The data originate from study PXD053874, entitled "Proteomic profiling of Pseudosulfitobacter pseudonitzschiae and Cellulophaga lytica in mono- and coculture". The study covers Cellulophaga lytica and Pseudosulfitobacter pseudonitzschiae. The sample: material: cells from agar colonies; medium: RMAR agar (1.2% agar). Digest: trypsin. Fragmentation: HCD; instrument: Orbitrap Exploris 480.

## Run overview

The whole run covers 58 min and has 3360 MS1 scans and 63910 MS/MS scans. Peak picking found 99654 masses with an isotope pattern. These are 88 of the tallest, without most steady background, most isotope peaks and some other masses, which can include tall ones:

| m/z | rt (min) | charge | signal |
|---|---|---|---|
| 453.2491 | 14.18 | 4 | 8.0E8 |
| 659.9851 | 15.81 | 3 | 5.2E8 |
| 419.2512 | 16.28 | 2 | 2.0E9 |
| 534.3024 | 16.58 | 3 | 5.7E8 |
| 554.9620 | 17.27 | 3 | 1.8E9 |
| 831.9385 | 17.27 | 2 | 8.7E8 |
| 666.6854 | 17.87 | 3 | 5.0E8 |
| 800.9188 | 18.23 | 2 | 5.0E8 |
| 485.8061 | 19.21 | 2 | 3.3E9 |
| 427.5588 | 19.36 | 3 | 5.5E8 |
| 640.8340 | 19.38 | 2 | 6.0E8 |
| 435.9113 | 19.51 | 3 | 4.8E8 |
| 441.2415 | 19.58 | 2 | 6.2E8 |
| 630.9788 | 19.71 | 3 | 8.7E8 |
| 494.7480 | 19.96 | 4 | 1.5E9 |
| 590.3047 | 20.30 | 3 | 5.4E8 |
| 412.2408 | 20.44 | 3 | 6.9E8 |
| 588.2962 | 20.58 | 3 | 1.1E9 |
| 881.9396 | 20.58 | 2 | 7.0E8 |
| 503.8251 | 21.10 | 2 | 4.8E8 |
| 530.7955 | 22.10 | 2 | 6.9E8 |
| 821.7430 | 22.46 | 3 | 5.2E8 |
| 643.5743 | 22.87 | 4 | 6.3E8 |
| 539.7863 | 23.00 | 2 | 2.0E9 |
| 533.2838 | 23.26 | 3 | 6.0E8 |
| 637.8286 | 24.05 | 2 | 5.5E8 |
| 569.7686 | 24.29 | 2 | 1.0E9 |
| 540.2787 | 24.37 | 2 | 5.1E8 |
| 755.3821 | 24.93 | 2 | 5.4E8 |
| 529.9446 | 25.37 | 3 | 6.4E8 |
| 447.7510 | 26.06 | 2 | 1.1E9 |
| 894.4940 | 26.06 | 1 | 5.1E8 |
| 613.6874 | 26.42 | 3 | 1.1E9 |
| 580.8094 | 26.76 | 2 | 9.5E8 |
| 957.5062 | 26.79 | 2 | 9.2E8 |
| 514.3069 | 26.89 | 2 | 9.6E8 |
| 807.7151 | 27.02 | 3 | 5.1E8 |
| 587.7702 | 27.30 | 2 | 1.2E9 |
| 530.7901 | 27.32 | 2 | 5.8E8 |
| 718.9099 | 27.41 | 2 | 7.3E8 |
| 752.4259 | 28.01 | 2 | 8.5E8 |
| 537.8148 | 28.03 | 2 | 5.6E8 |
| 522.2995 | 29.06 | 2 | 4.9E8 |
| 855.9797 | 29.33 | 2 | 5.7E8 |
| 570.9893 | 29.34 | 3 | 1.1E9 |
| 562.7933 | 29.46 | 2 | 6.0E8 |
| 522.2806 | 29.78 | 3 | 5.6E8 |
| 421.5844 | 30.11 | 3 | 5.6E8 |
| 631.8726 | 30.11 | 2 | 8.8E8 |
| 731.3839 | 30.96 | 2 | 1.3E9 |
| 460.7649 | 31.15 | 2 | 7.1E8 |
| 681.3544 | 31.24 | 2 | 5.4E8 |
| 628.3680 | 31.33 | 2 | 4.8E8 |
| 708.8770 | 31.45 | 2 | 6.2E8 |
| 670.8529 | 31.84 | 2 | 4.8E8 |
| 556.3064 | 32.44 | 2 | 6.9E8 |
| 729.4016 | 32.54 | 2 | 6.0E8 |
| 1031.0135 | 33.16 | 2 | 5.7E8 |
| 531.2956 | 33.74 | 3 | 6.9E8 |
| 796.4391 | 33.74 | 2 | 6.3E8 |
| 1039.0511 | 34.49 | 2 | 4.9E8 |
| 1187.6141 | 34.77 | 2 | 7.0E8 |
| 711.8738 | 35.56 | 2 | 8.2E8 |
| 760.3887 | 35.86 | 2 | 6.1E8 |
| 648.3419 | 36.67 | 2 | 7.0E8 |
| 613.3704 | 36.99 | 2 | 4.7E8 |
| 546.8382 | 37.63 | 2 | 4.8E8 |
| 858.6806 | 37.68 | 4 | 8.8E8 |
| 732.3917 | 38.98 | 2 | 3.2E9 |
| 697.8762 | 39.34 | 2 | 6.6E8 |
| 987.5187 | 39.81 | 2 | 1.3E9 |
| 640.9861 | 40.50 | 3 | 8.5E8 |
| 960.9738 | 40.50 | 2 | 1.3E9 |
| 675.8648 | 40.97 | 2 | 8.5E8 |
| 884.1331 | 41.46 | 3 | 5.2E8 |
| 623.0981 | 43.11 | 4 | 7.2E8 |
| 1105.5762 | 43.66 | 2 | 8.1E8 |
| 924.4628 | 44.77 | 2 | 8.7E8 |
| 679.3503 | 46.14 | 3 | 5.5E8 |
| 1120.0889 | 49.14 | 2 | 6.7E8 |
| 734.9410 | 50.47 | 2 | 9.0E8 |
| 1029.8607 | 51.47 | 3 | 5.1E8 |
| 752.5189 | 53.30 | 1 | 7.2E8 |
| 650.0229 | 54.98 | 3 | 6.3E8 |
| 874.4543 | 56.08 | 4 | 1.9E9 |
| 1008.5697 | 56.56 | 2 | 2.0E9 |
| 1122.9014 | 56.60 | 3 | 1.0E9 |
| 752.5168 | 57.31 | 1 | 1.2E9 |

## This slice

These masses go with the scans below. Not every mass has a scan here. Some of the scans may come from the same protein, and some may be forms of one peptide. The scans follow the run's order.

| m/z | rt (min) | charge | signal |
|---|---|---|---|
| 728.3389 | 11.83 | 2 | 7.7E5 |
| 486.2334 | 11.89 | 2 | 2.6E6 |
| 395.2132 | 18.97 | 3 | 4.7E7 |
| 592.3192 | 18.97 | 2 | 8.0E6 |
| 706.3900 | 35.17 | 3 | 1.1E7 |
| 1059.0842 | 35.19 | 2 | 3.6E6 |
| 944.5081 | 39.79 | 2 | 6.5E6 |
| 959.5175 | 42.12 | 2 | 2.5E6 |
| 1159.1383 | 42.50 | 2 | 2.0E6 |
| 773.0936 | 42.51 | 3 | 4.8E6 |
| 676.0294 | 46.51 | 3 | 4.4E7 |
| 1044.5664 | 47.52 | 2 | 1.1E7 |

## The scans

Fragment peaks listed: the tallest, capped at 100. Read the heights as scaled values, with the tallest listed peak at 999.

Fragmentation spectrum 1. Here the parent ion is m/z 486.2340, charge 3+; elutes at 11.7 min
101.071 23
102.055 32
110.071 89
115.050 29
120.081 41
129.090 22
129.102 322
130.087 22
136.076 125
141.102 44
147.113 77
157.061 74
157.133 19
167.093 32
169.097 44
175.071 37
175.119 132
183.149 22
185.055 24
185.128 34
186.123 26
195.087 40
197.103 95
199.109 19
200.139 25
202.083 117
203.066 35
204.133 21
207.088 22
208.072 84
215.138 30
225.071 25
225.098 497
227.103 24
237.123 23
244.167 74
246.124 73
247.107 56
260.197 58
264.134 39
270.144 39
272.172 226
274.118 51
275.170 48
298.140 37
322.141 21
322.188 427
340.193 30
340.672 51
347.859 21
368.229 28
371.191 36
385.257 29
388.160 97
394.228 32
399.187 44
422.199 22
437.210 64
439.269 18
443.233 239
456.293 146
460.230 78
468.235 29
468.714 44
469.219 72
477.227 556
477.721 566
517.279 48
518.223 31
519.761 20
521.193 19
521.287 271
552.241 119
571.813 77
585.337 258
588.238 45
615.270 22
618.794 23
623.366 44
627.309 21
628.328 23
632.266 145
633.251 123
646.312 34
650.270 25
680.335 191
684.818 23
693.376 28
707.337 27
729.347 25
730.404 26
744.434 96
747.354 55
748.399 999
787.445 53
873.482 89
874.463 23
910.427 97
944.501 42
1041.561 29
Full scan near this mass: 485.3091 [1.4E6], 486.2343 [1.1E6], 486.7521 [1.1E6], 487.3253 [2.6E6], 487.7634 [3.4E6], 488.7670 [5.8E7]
Fragment annotation:
* 175.119 = y1 +R
* 517.279 = y4 +DNI
* 646.312 = y5 +E
* 747.354 = y6 +T
* 910.427 = y7 +Y
* 519.761 = y8^2 +K
* 627.309 = y10^2 +NT
* 684.818 = y11^2 +D
* 203.066 = b2 +SD
* 729.347 = y6-18
* 618.794 = y10-17^2
* 185.055 = b2-18
* 632.266 = b11-18^2
* 175.071 = a2
* 102.055 = imm E
* 136.076 = imm Y
Assignment: SDNTKYTEDNIR with an M+1 precursor
Estimated probability: 0.80
Next best: nothing close
Protein: DNA topoisomerase (ATP-hydrolyzing) (Celly_2985, F0RCS0), if the peptide is right

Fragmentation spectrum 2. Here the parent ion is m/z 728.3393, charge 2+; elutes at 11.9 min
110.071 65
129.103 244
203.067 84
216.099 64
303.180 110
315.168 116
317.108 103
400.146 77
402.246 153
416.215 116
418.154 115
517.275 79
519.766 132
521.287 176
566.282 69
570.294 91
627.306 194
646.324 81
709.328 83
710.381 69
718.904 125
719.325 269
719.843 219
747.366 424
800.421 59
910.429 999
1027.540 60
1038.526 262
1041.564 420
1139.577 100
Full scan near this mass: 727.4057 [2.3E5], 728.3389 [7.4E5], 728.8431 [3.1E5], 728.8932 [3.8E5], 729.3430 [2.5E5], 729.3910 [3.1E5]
Fragment annotation:
* 402.246 = y3 +NIR
* 517.275 = y4 +D
* 646.324 = y5 +E
* 747.366 = y6 +T
* 910.429 = y7 +Y
* 1038.526 = y8 +K
* 519.766 = y8^2
* 1139.577 = y9 +T
* 570.294 = y9^2
* 627.306 = y10^2 +N
* 203.067 = b2 +SD
* 317.108 = b3 +N
* 418.154 = b4 +T
* 709.328 = b6 +KY
* 400.146 = b4-18
* 719.325 = precursor-18^2
* 216.099 = internal NT
Assignment: SDNTKYTEDNIR
Estimated probability: 0.99
Next best: nothing close
Protein: DNA topoisomerase (ATP-hydrolyzing) (Celly_2985, F0RCS0)

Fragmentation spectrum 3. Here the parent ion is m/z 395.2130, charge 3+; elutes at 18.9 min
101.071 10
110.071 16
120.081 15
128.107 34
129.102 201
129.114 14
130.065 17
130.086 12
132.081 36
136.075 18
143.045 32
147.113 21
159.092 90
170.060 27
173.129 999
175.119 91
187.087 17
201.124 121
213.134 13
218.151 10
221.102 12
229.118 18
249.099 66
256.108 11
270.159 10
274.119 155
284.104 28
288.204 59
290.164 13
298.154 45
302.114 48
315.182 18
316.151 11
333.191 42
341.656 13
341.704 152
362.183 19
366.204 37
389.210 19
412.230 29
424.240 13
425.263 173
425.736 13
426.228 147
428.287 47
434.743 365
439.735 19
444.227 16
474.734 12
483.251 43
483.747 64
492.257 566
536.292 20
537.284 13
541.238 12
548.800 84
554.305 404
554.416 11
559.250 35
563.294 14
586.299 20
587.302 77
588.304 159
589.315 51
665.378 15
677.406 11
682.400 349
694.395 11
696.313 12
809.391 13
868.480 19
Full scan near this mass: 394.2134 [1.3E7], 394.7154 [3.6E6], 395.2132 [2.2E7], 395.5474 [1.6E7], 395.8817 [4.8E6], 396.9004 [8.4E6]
Fragment annotation:
* 175.119 = y1 +R
* 288.204 = y2 +I
* 425.263 = y3 +H
* 213.134 = y3^2
* 554.305 = y4 +E
* 682.400 = y5 +K
* 341.704 = y5^2
* 868.480 = y6 +W
* 434.743 = y6^2
* 290.164 = y6^3
* 492.257 = y7^2 +D
* 548.800 = y8^2 +L
* 366.204 = y8^3
* 201.124 = b2 +SL
* 316.151 = b3 +D
* 536.292 = y4-18
* 537.284 = y4-17
* 665.378 = y5-17
* 333.191 = y5-17^2
* 425.736 = y6-18^2
* 426.228 = y6-17^2
* 483.251 = y7-18^2
* 483.747 = y7-17^2
* 173.129 = a2
* 389.210 = precursor-18^3
* 229.118 = internal LD
* 274.119 = internal DW-28
* 302.114 = internal DW
* 315.182 = internal WK
* 444.227 = internal WKE
* 559.250 = internal DWKE
* 110.071 = imm H
* 129.114 = imm R
* 159.092 = imm W
Assignment: SLDWKEHIR
Estimated probability: 0.99
Next best: nothing close
Protein: DNA topoisomerase (ATP-hydrolyzing) (Celly_2985, F0RCS0)

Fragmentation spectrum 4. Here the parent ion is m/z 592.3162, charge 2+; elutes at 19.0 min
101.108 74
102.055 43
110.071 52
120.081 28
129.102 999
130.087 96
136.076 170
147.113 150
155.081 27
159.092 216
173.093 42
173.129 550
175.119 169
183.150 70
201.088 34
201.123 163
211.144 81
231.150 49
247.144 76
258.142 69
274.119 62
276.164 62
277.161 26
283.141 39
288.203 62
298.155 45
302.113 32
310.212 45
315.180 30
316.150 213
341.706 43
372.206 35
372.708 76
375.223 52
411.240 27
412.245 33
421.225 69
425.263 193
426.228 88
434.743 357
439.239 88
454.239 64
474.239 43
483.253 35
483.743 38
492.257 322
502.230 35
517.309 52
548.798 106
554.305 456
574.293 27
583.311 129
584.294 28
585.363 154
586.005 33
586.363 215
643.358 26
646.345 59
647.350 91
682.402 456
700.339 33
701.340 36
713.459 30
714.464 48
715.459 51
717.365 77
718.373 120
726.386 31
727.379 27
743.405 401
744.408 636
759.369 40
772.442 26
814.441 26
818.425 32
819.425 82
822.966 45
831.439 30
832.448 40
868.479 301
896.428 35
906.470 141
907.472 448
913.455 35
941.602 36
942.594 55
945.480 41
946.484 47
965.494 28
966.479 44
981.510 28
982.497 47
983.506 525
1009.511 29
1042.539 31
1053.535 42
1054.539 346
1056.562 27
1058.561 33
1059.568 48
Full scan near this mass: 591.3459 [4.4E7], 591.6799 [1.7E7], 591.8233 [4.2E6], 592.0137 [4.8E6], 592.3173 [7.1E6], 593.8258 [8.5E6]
Same neutral mass as scan 3, at another charge and at about the same time. Recurring here: scan 3's y3, y4, y5, y5^2, y6, y6^2, y7^2 and y8^2.
Fragment annotation:
* 175.119 = y1 +R
* 288.203 = y2 +I
* 425.263 = y3 +H
* 554.305 = y4 +E
* 682.402 = y5 +K
* 341.706 = y5^2
* 868.479 = y6 +W
* 434.743 = y6^2
* 983.506 = y7 +D
* 492.257 = y7^2
* 548.798 = y8^2 +L
* 201.123 = b2 +SL
* 316.150 = b3 +D
* 502.230 = b4 +W
* 759.369 = b6 +KE
* 896.428 = b7 +H
* 1009.511 = b8 +I
* 426.228 = y6-17^2
* 965.494 = y7-18
* 966.479 = y7-17
* 483.253 = y7-18^2
* 483.743 = y7-17^2
* 173.129 = a2
* 474.239 = a4
* 981.510 = a8
* 583.311 = precursor-18^2
* 274.119 = internal DW-28
* 302.113 = internal DW
* 315.180 = internal WK
* 101.108 = imm K
* 102.055 = imm E
* 110.071 = imm H
* 159.092 = imm W
Assignment: SLDWKEHIR
Estimated probability: 0.99
Next best: nothing close
Protein: DNA topoisomerase (ATP-hydrolyzing) (Celly_2985, F0RCS0)

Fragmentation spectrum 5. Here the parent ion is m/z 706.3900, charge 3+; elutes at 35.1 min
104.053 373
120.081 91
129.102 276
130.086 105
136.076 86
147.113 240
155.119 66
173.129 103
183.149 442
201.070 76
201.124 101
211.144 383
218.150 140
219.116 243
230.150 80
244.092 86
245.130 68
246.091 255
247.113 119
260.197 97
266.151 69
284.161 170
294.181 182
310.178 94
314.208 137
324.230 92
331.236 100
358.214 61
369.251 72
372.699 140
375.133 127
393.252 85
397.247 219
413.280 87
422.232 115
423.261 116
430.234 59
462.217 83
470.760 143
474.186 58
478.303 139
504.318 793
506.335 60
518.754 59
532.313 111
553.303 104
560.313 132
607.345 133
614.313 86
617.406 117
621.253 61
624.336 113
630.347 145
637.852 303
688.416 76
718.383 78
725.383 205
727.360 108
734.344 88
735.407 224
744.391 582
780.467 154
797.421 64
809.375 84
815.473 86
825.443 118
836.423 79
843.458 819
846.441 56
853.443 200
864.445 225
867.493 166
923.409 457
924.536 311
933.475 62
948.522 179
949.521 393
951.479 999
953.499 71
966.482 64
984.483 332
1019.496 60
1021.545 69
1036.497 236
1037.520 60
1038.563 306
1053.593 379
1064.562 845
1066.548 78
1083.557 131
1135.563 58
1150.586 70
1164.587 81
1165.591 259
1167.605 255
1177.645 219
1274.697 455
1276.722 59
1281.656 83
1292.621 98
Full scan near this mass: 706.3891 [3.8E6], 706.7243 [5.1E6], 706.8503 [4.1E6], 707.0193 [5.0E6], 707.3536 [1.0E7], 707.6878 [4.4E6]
Fragment annotation:
* 147.113 = y1 +K
* 218.150 = y2 +A
* 331.236 = y3 +L
* 478.303 = y4 +F
* 607.345 = y5 +E
* 735.407 = y6 +Q
* 864.445 = y7 +E
* 951.479 = y8 +S
* 1064.562 = y9 +I
* 1177.645 = y10 +I
* 1274.697 = y11 +P
* 637.852 = y11^2
* 230.150 = b2 +TK
* 430.234 = b4 +AE
* 630.347 = b6 +SL
* 744.391 = b7 +N
* 372.699 = b7^2
* 843.458 = b8 +V
* 422.232 = b8^2
* 470.760 = b9^2 +P
* 1053.593 = b10 +I
* 129.102 = y1-18
* 130.086 = y1-17
* 201.124 = y2-17
* 314.208 = y3-17
* 718.383 = y6-17
* 846.441 = y7-18
* 933.475 = y8-18
* 284.161 = b3-17
* 727.360 = b7-17
* 825.443 = b8-18
* 183.149 = internal PI-28
* 211.144 = internal PI
* 324.230 = internal PII
* 474.186 = internal SEQE
* 120.081 = imm F
Assignment: TKAESLNVPIISEQEFLAK
Estimated probability: 0.99
Next best: nothing close
Protein: DNA ligase (ligA, F0RF96)
Probable second peptide in the scan: ATTKEDYNIVMQTATSAFK, charge 3, m/z 707.02; its peaks: y2 294.181, y5 553.303, y6 624.336, y7 725.383, y8 853.443, b8 923.409, y9 984.483, b9 1036.497, y10 1083.557, b10 1135.563

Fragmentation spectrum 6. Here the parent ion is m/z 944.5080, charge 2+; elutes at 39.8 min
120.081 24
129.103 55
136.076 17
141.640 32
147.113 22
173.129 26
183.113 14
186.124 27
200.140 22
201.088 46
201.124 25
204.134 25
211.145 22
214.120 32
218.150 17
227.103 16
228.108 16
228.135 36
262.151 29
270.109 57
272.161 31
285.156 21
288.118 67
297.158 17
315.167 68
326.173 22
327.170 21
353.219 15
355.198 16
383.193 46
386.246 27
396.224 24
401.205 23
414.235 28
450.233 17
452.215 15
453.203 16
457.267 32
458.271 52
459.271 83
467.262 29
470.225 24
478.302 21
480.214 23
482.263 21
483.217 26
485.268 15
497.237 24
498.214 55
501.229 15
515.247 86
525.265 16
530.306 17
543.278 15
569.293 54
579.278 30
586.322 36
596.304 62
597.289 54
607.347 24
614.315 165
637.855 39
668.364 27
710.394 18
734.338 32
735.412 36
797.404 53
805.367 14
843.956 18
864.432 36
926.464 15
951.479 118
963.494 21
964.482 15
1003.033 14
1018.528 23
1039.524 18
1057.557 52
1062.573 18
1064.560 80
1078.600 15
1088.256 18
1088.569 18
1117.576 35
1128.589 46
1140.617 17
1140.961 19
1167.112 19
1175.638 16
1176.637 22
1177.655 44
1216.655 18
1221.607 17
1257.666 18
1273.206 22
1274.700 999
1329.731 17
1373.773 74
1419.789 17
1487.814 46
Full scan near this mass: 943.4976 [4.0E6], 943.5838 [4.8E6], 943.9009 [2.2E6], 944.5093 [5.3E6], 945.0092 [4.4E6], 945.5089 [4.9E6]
Compared with scan 5, this peptide measures about 229.15 Da lighter. Shared peaks include that scan's y2, y4, y5, y8, y9, y10, y11 and y11^2. Shifted by that mass: scan 5's b4 to 201.088 (b2 here), b6 to 401.205 (b4 here), b7 to 515.247 (b5 here), b8 to 614.315 (b6 here).
Fragment annotation:
* 147.113 = y1 +K
* 218.150 = y2 +A
* 478.302 = y4 +FL
* 607.347 = y5 +E
* 951.479 = y8 +SEQ
* 1064.560 = y9 +I
* 1177.655 = y10 +I
* 1274.700 = y11 +P
* 637.855 = y11^2
* 1373.773 = y12 +V
* 1487.814 = y13 +N
* 201.088 = b2 +AE
* 288.118 = b3 +S
* 401.205 = b4 +L
* 515.247 = b5 +N
* 614.315 = b6 +V
* 129.103 = y1-18
* 200.140 = y2-18
* 201.124 = y2-17
* 1257.666 = y11-17
* 270.109 = b3-18
* 383.193 = b4-18
* 497.237 = b5-18
* 596.304 = b6-18
* 597.289 = b6-17
* 586.322 = a6
* 186.124 = internal NV-28
* 211.145 = internal PI
* 214.120 = internal NV
* 228.135 = internal LN
* 297.158 = internal SLN-18
* 315.167 = internal SLN
* 414.235 = internal SLNV
* 668.364 = internal PIISEQ
* 120.081 = imm F
Assignment: AESLNVPIISEQEFLAK
Estimated probability: 0.99
Next best: nothing close
Protein: DNA ligase (ligA, F0RF96)

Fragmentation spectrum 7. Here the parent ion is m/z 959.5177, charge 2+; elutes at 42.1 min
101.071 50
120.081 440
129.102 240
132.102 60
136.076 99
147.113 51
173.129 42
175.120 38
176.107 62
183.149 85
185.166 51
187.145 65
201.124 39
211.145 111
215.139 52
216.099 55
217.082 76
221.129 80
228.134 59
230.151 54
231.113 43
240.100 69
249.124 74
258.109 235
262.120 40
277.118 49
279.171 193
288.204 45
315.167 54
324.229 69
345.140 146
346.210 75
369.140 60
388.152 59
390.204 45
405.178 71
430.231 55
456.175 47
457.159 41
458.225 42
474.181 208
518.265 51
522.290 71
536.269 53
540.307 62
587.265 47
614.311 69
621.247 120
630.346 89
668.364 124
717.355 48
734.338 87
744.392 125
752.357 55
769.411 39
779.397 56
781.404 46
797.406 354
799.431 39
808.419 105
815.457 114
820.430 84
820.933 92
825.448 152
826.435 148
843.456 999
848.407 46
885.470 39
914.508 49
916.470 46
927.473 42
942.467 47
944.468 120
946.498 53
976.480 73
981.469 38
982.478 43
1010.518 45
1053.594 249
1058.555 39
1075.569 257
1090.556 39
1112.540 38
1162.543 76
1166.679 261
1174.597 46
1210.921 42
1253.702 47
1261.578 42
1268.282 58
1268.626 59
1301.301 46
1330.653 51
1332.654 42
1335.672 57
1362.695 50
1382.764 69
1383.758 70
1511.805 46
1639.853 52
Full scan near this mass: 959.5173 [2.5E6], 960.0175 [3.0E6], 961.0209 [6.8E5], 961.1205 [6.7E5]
Against scan 5, the neutral mass is about 199.13 Da lighter. Recurring here: that scan's b2, b4, b6, b7, b8 and b10. Moved by the same mass: scan 5's y4 to 279.171 (y2 here), y6 to 536.269 (y4 here), y8 to 752.357 (y6 here), y11 to 1075.569 (y9 here).
Fragment annotation:
* 132.102 = y1 +L
* 279.171 = y2 +F
* 536.269 = y4 +QE
* 752.357 = y6 +SE
* 1075.569 = y9 +PII
* 230.151 = b2 +TK
* 430.231 = b4 +AE
* 630.346 = b6 +SL
* 744.392 = b7 +N
* 843.456 = b8 +V
* 1053.594 = b10 +PI
* 1166.679 = b11 +I
* 1253.702 = b12 +S
* 1382.764 = b13 +E
* 1639.853 = b15 +QE
* 820.430 = b15^2
* 390.204 = y3-18
* 518.265 = y4-18
* 734.338 = y6-18
* 848.407 = y7-17
* 1058.555 = y9-17
* 1383.758 = y12-18
* 825.448 = b8-18
* 826.435 = b8-17
* 173.129 = internal SL-28
* 183.149 = internal PI-28
* 201.124 = internal SL
* 211.145 = internal PI
* 217.082 = internal ES
* 228.134 = internal LN
* 240.100 = internal EQ-18
* 249.124 = internal EF-28
* 258.109 = internal EQ
* 277.118 = internal EF
* 315.167 = internal SLN
* 324.229 = internal PII
* 345.140 = internal SEQ
* 405.178 = internal QEF
* 458.225 = internal ISEQ
* 474.181 = internal SEQE
* 540.307 = internal PIISE
* 668.364 = internal PIISEQ
* 101.071 = imm Q
* 120.081 = imm F
* 820.933 = b15^2+i
Assignment: TKAESLNVPIISEQEFL
Estimated probability: 0.99
Next best: nothing close
Protein: DNA ligase (ligA, F0RF96)

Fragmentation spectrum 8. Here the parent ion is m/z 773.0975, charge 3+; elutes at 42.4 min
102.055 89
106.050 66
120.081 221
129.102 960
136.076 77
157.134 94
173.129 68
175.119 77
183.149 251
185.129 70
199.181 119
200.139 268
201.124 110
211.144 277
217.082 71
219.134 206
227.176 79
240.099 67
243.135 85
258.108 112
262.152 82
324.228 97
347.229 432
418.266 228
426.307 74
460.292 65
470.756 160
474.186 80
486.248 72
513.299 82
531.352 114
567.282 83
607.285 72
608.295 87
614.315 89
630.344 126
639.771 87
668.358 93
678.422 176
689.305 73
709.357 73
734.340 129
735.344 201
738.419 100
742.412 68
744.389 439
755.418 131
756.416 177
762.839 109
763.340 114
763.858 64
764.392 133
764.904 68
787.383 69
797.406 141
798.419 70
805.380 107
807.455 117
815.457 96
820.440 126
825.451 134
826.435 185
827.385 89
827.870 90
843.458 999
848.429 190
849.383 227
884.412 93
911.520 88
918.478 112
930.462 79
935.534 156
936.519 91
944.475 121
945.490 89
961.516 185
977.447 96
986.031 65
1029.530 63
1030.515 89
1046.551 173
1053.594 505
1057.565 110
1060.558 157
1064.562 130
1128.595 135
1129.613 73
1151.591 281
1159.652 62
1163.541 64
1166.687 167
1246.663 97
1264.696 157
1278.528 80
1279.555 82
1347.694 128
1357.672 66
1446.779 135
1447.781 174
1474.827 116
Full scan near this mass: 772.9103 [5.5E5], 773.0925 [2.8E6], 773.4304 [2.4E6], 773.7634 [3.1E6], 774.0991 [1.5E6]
Relative to scan 5, the neutral mass is about 200.12 Da heavier. Recurring here: scan 5's b6, b7, b8, b9^2 and b10. Shifted by that mass: that scan's y1 to 347.229 (y3 here), y2 to 418.266 (y4 here), y3 to 531.352 (y5 here), y4 to 678.422 (y6 here), y5 to 807.455 (y7 here).
Fragment annotation:
* 106.050 = y1 +S
* 219.134 = y2 +L
* 347.229 = y3 +K
* 418.266 = y4 +A
* 531.352 = y5 +L
* 678.422 = y6 +F
* 807.455 = y7 +E
* 935.534 = y8 +Q
* 1064.562 = y9 +E
* 1151.591 = y10 +S
* 1264.696 = y11 +I
* 1474.827 = y13 +PI
* 630.344 = b6
* 744.389 = b7 +N
* 843.458 = b8 +V
* 470.756 = b9^2 +P
* 1053.594 = b10 +I
* 1166.687 = b11 +I
* 820.440 = b15^2
* 986.031 = b18^2 +FLA
* 201.124 = y2-18
* 918.478 = y8-17
* 1046.551 = y9-18
* 1246.663 = y11-18
* 825.451 = b8-18
* 826.435 = b8-17
* 157.134 = internal LA-28
* 183.149 = internal PI-28
* 185.129 = internal LA
* 199.181 = internal II-28
* 200.139 = internal KA
* 211.144 = internal PI
* 217.082 = internal ES
* 227.176 = internal II
* 240.099 = internal EQ-18
* 258.108 = internal EQ
* 324.228 = internal PII
* 426.307 = internal LAKL
* 460.292 = internal FLAK
* 474.186 = internal SEQE
* 668.358 = internal PIISEQ
* 102.055 = imm E
* 120.081 = imm F
Assignment: TKAESLNVPIISEQEFLAKLS
Estimated probability: 0.99
Next best: nothing close
Protein: DNA ligase (ligA, F0RF96)

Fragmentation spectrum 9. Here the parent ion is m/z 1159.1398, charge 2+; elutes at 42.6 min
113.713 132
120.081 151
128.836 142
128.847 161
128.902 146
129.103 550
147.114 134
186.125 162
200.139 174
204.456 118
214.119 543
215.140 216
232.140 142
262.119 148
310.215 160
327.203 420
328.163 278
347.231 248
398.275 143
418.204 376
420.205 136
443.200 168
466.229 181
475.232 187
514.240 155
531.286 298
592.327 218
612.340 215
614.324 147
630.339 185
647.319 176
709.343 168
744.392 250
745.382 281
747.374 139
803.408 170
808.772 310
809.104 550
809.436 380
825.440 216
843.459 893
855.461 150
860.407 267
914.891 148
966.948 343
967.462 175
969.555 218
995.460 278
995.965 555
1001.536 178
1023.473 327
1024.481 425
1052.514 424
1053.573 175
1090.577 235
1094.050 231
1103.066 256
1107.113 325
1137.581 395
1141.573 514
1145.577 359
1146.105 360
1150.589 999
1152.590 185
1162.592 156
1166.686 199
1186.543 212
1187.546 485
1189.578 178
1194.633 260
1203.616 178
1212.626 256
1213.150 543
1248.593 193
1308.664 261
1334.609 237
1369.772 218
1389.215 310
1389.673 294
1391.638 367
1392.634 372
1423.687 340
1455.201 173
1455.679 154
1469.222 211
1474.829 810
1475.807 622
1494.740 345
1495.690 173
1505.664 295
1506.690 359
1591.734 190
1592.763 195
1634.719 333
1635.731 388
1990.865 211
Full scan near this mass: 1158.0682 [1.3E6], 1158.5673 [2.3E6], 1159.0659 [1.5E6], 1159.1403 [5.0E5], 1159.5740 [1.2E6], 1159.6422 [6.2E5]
The same neutral mass as scan 8, at another charge and at about the same time. Recurring here: that scan's b6, b7, b8, b11, y3 and y13.
Fragment annotation:
* 347.231 = y3 +KLS
* 1474.829 = y13
* 630.339 = b6
* 744.392 = b7 +N
* 843.459 = b8 +V
* 1166.686 = b11 +PII
* 612.340 = b6-18
* 825.440 = b8-18
* 120.081 = imm F
Assignment: TKAESLNVPIISEQEFLAKLS
Estimated probability: 0.90
Next best: nothing close
Protein: DNA ligase (ligA, F0RF96)

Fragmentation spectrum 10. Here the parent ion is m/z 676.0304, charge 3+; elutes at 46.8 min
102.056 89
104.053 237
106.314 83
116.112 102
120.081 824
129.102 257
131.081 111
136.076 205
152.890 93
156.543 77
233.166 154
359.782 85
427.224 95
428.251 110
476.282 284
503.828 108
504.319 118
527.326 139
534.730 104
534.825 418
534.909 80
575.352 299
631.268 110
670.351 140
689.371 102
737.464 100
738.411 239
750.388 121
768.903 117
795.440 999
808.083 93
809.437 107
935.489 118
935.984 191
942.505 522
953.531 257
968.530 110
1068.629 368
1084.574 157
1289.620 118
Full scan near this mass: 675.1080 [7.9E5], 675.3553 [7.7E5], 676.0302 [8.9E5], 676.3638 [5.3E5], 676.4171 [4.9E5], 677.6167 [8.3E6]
Fragment annotation: none
Assignment: unidentified

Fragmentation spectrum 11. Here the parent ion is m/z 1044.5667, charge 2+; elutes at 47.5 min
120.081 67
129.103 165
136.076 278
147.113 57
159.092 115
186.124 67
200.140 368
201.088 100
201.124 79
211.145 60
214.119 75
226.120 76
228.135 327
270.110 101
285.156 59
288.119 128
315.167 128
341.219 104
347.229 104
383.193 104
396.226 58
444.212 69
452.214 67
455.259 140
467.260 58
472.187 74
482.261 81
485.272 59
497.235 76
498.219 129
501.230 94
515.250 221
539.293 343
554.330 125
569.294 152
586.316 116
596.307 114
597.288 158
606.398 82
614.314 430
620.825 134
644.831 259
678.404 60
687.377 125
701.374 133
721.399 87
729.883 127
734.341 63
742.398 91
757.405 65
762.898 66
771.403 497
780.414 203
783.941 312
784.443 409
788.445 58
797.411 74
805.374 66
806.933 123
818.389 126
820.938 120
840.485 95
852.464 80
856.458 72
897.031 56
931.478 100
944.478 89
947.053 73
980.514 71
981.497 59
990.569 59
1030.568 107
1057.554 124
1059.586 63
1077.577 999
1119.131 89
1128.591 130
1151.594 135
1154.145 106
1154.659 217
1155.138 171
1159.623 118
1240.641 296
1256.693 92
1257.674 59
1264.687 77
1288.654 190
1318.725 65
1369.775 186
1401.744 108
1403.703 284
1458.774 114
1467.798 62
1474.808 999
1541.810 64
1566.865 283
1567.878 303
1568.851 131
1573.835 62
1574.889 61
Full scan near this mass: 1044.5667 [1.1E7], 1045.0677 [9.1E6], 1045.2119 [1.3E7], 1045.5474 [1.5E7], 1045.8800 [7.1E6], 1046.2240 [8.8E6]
Relative to scan 6, the neutral mass is about 200.12 Da heavier. Recurring here: that scan's b2, b3, b5 and b6. Shifted by that mass: that scan's y1 to 347.229 (y3 here), y8 to 1151.594 (y10 here), y9 to 1264.687 (y11 here), y11 to 1474.808 (y13 here).
Fragment annotation:
* 347.229 = y3 +KLS
* 1151.594 = y10
* 1264.687 = y11 +I
* 1474.808 = y13 +PI
* 201.088 = b2 +AE
* 288.119 = b3 +S
* 515.250 = b5 +LN
* 614.314 = b6 +V
* 201.124 = y2-18
* 270.110 = b3-18
* 383.193 = b4-18
* 497.235 = b5-18
* 498.219 = b5-17
* 596.307 = b6-18
* 597.288 = b6-17
* 586.316 = a6
* 315.167 = internal SLN
* 444.212 = internal ESLN
* 120.081 = imm F
Assignment: AESLNVPIISEQEFLAKLS
Estimated probability: 0.90
Next best: nothing close
Protein: DNA ligase (ligA, F0RF96)
Probable second peptide in the scan: YNQLLRIEEELGTVAYYPQMDAFKIK, charge 3, m/z 1044.88; its peaks: y1 147.113, y5 606.398, b6 788.445, y7 852.464, b8 1030.568, y9 1077.577, y10 1240.641, b10 1288.654, b11 1401.744, y11 1403.703

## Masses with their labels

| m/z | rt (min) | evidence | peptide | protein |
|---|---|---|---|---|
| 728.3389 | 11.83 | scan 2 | SDNTKYTEDNIR | DNA topoisomerase (ATP-hydrolyzing) (F0RCS0) |
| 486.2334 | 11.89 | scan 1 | SDNTKYTEDNIR with an M+1 precursor (uncertain) | DNA topoisomerase (ATP-hydrolyzing) (F0RCS0), if the peptide is right |
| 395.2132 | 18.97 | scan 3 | SLDWKEHIR | DNA topoisomerase (ATP-hydrolyzing) (F0RCS0) |
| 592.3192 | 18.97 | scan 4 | SLDWKEHIR | DNA topoisomerase (ATP-hydrolyzing) (F0RCS0) |
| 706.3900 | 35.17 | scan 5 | TKAESLNVPIISEQEFLAK | ligA |
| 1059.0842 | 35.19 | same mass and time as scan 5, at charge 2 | TKAESLNVPIISEQEFLAK | ligA |
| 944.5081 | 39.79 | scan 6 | AESLNVPIISEQEFLAK | ligA |
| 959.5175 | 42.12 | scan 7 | TKAESLNVPIISEQEFL | ligA |
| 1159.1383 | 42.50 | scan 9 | TKAESLNVPIISEQEFLAKLS | ligA |
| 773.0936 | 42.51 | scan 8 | TKAESLNVPIISEQEFLAKLS | ligA |
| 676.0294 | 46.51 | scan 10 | not assigned | - |
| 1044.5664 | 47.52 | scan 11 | AESLNVPIISEQEFLAKLS | ligA |

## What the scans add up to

- Scans 2, 3 and 4: 2 peptides of DNA topoisomerase (ATP-hydrolyzing) (Celly_2985, F0RCS0). These scans cover residues 2-22 of its 618 residues. Scan 1 may belong here too.
- Scans 5, 6, 7, 8, 9 and 11: 5 peptides of DNA ligase (ligA, F0RF96). These scans cover residues 644-664 of its 664 residues.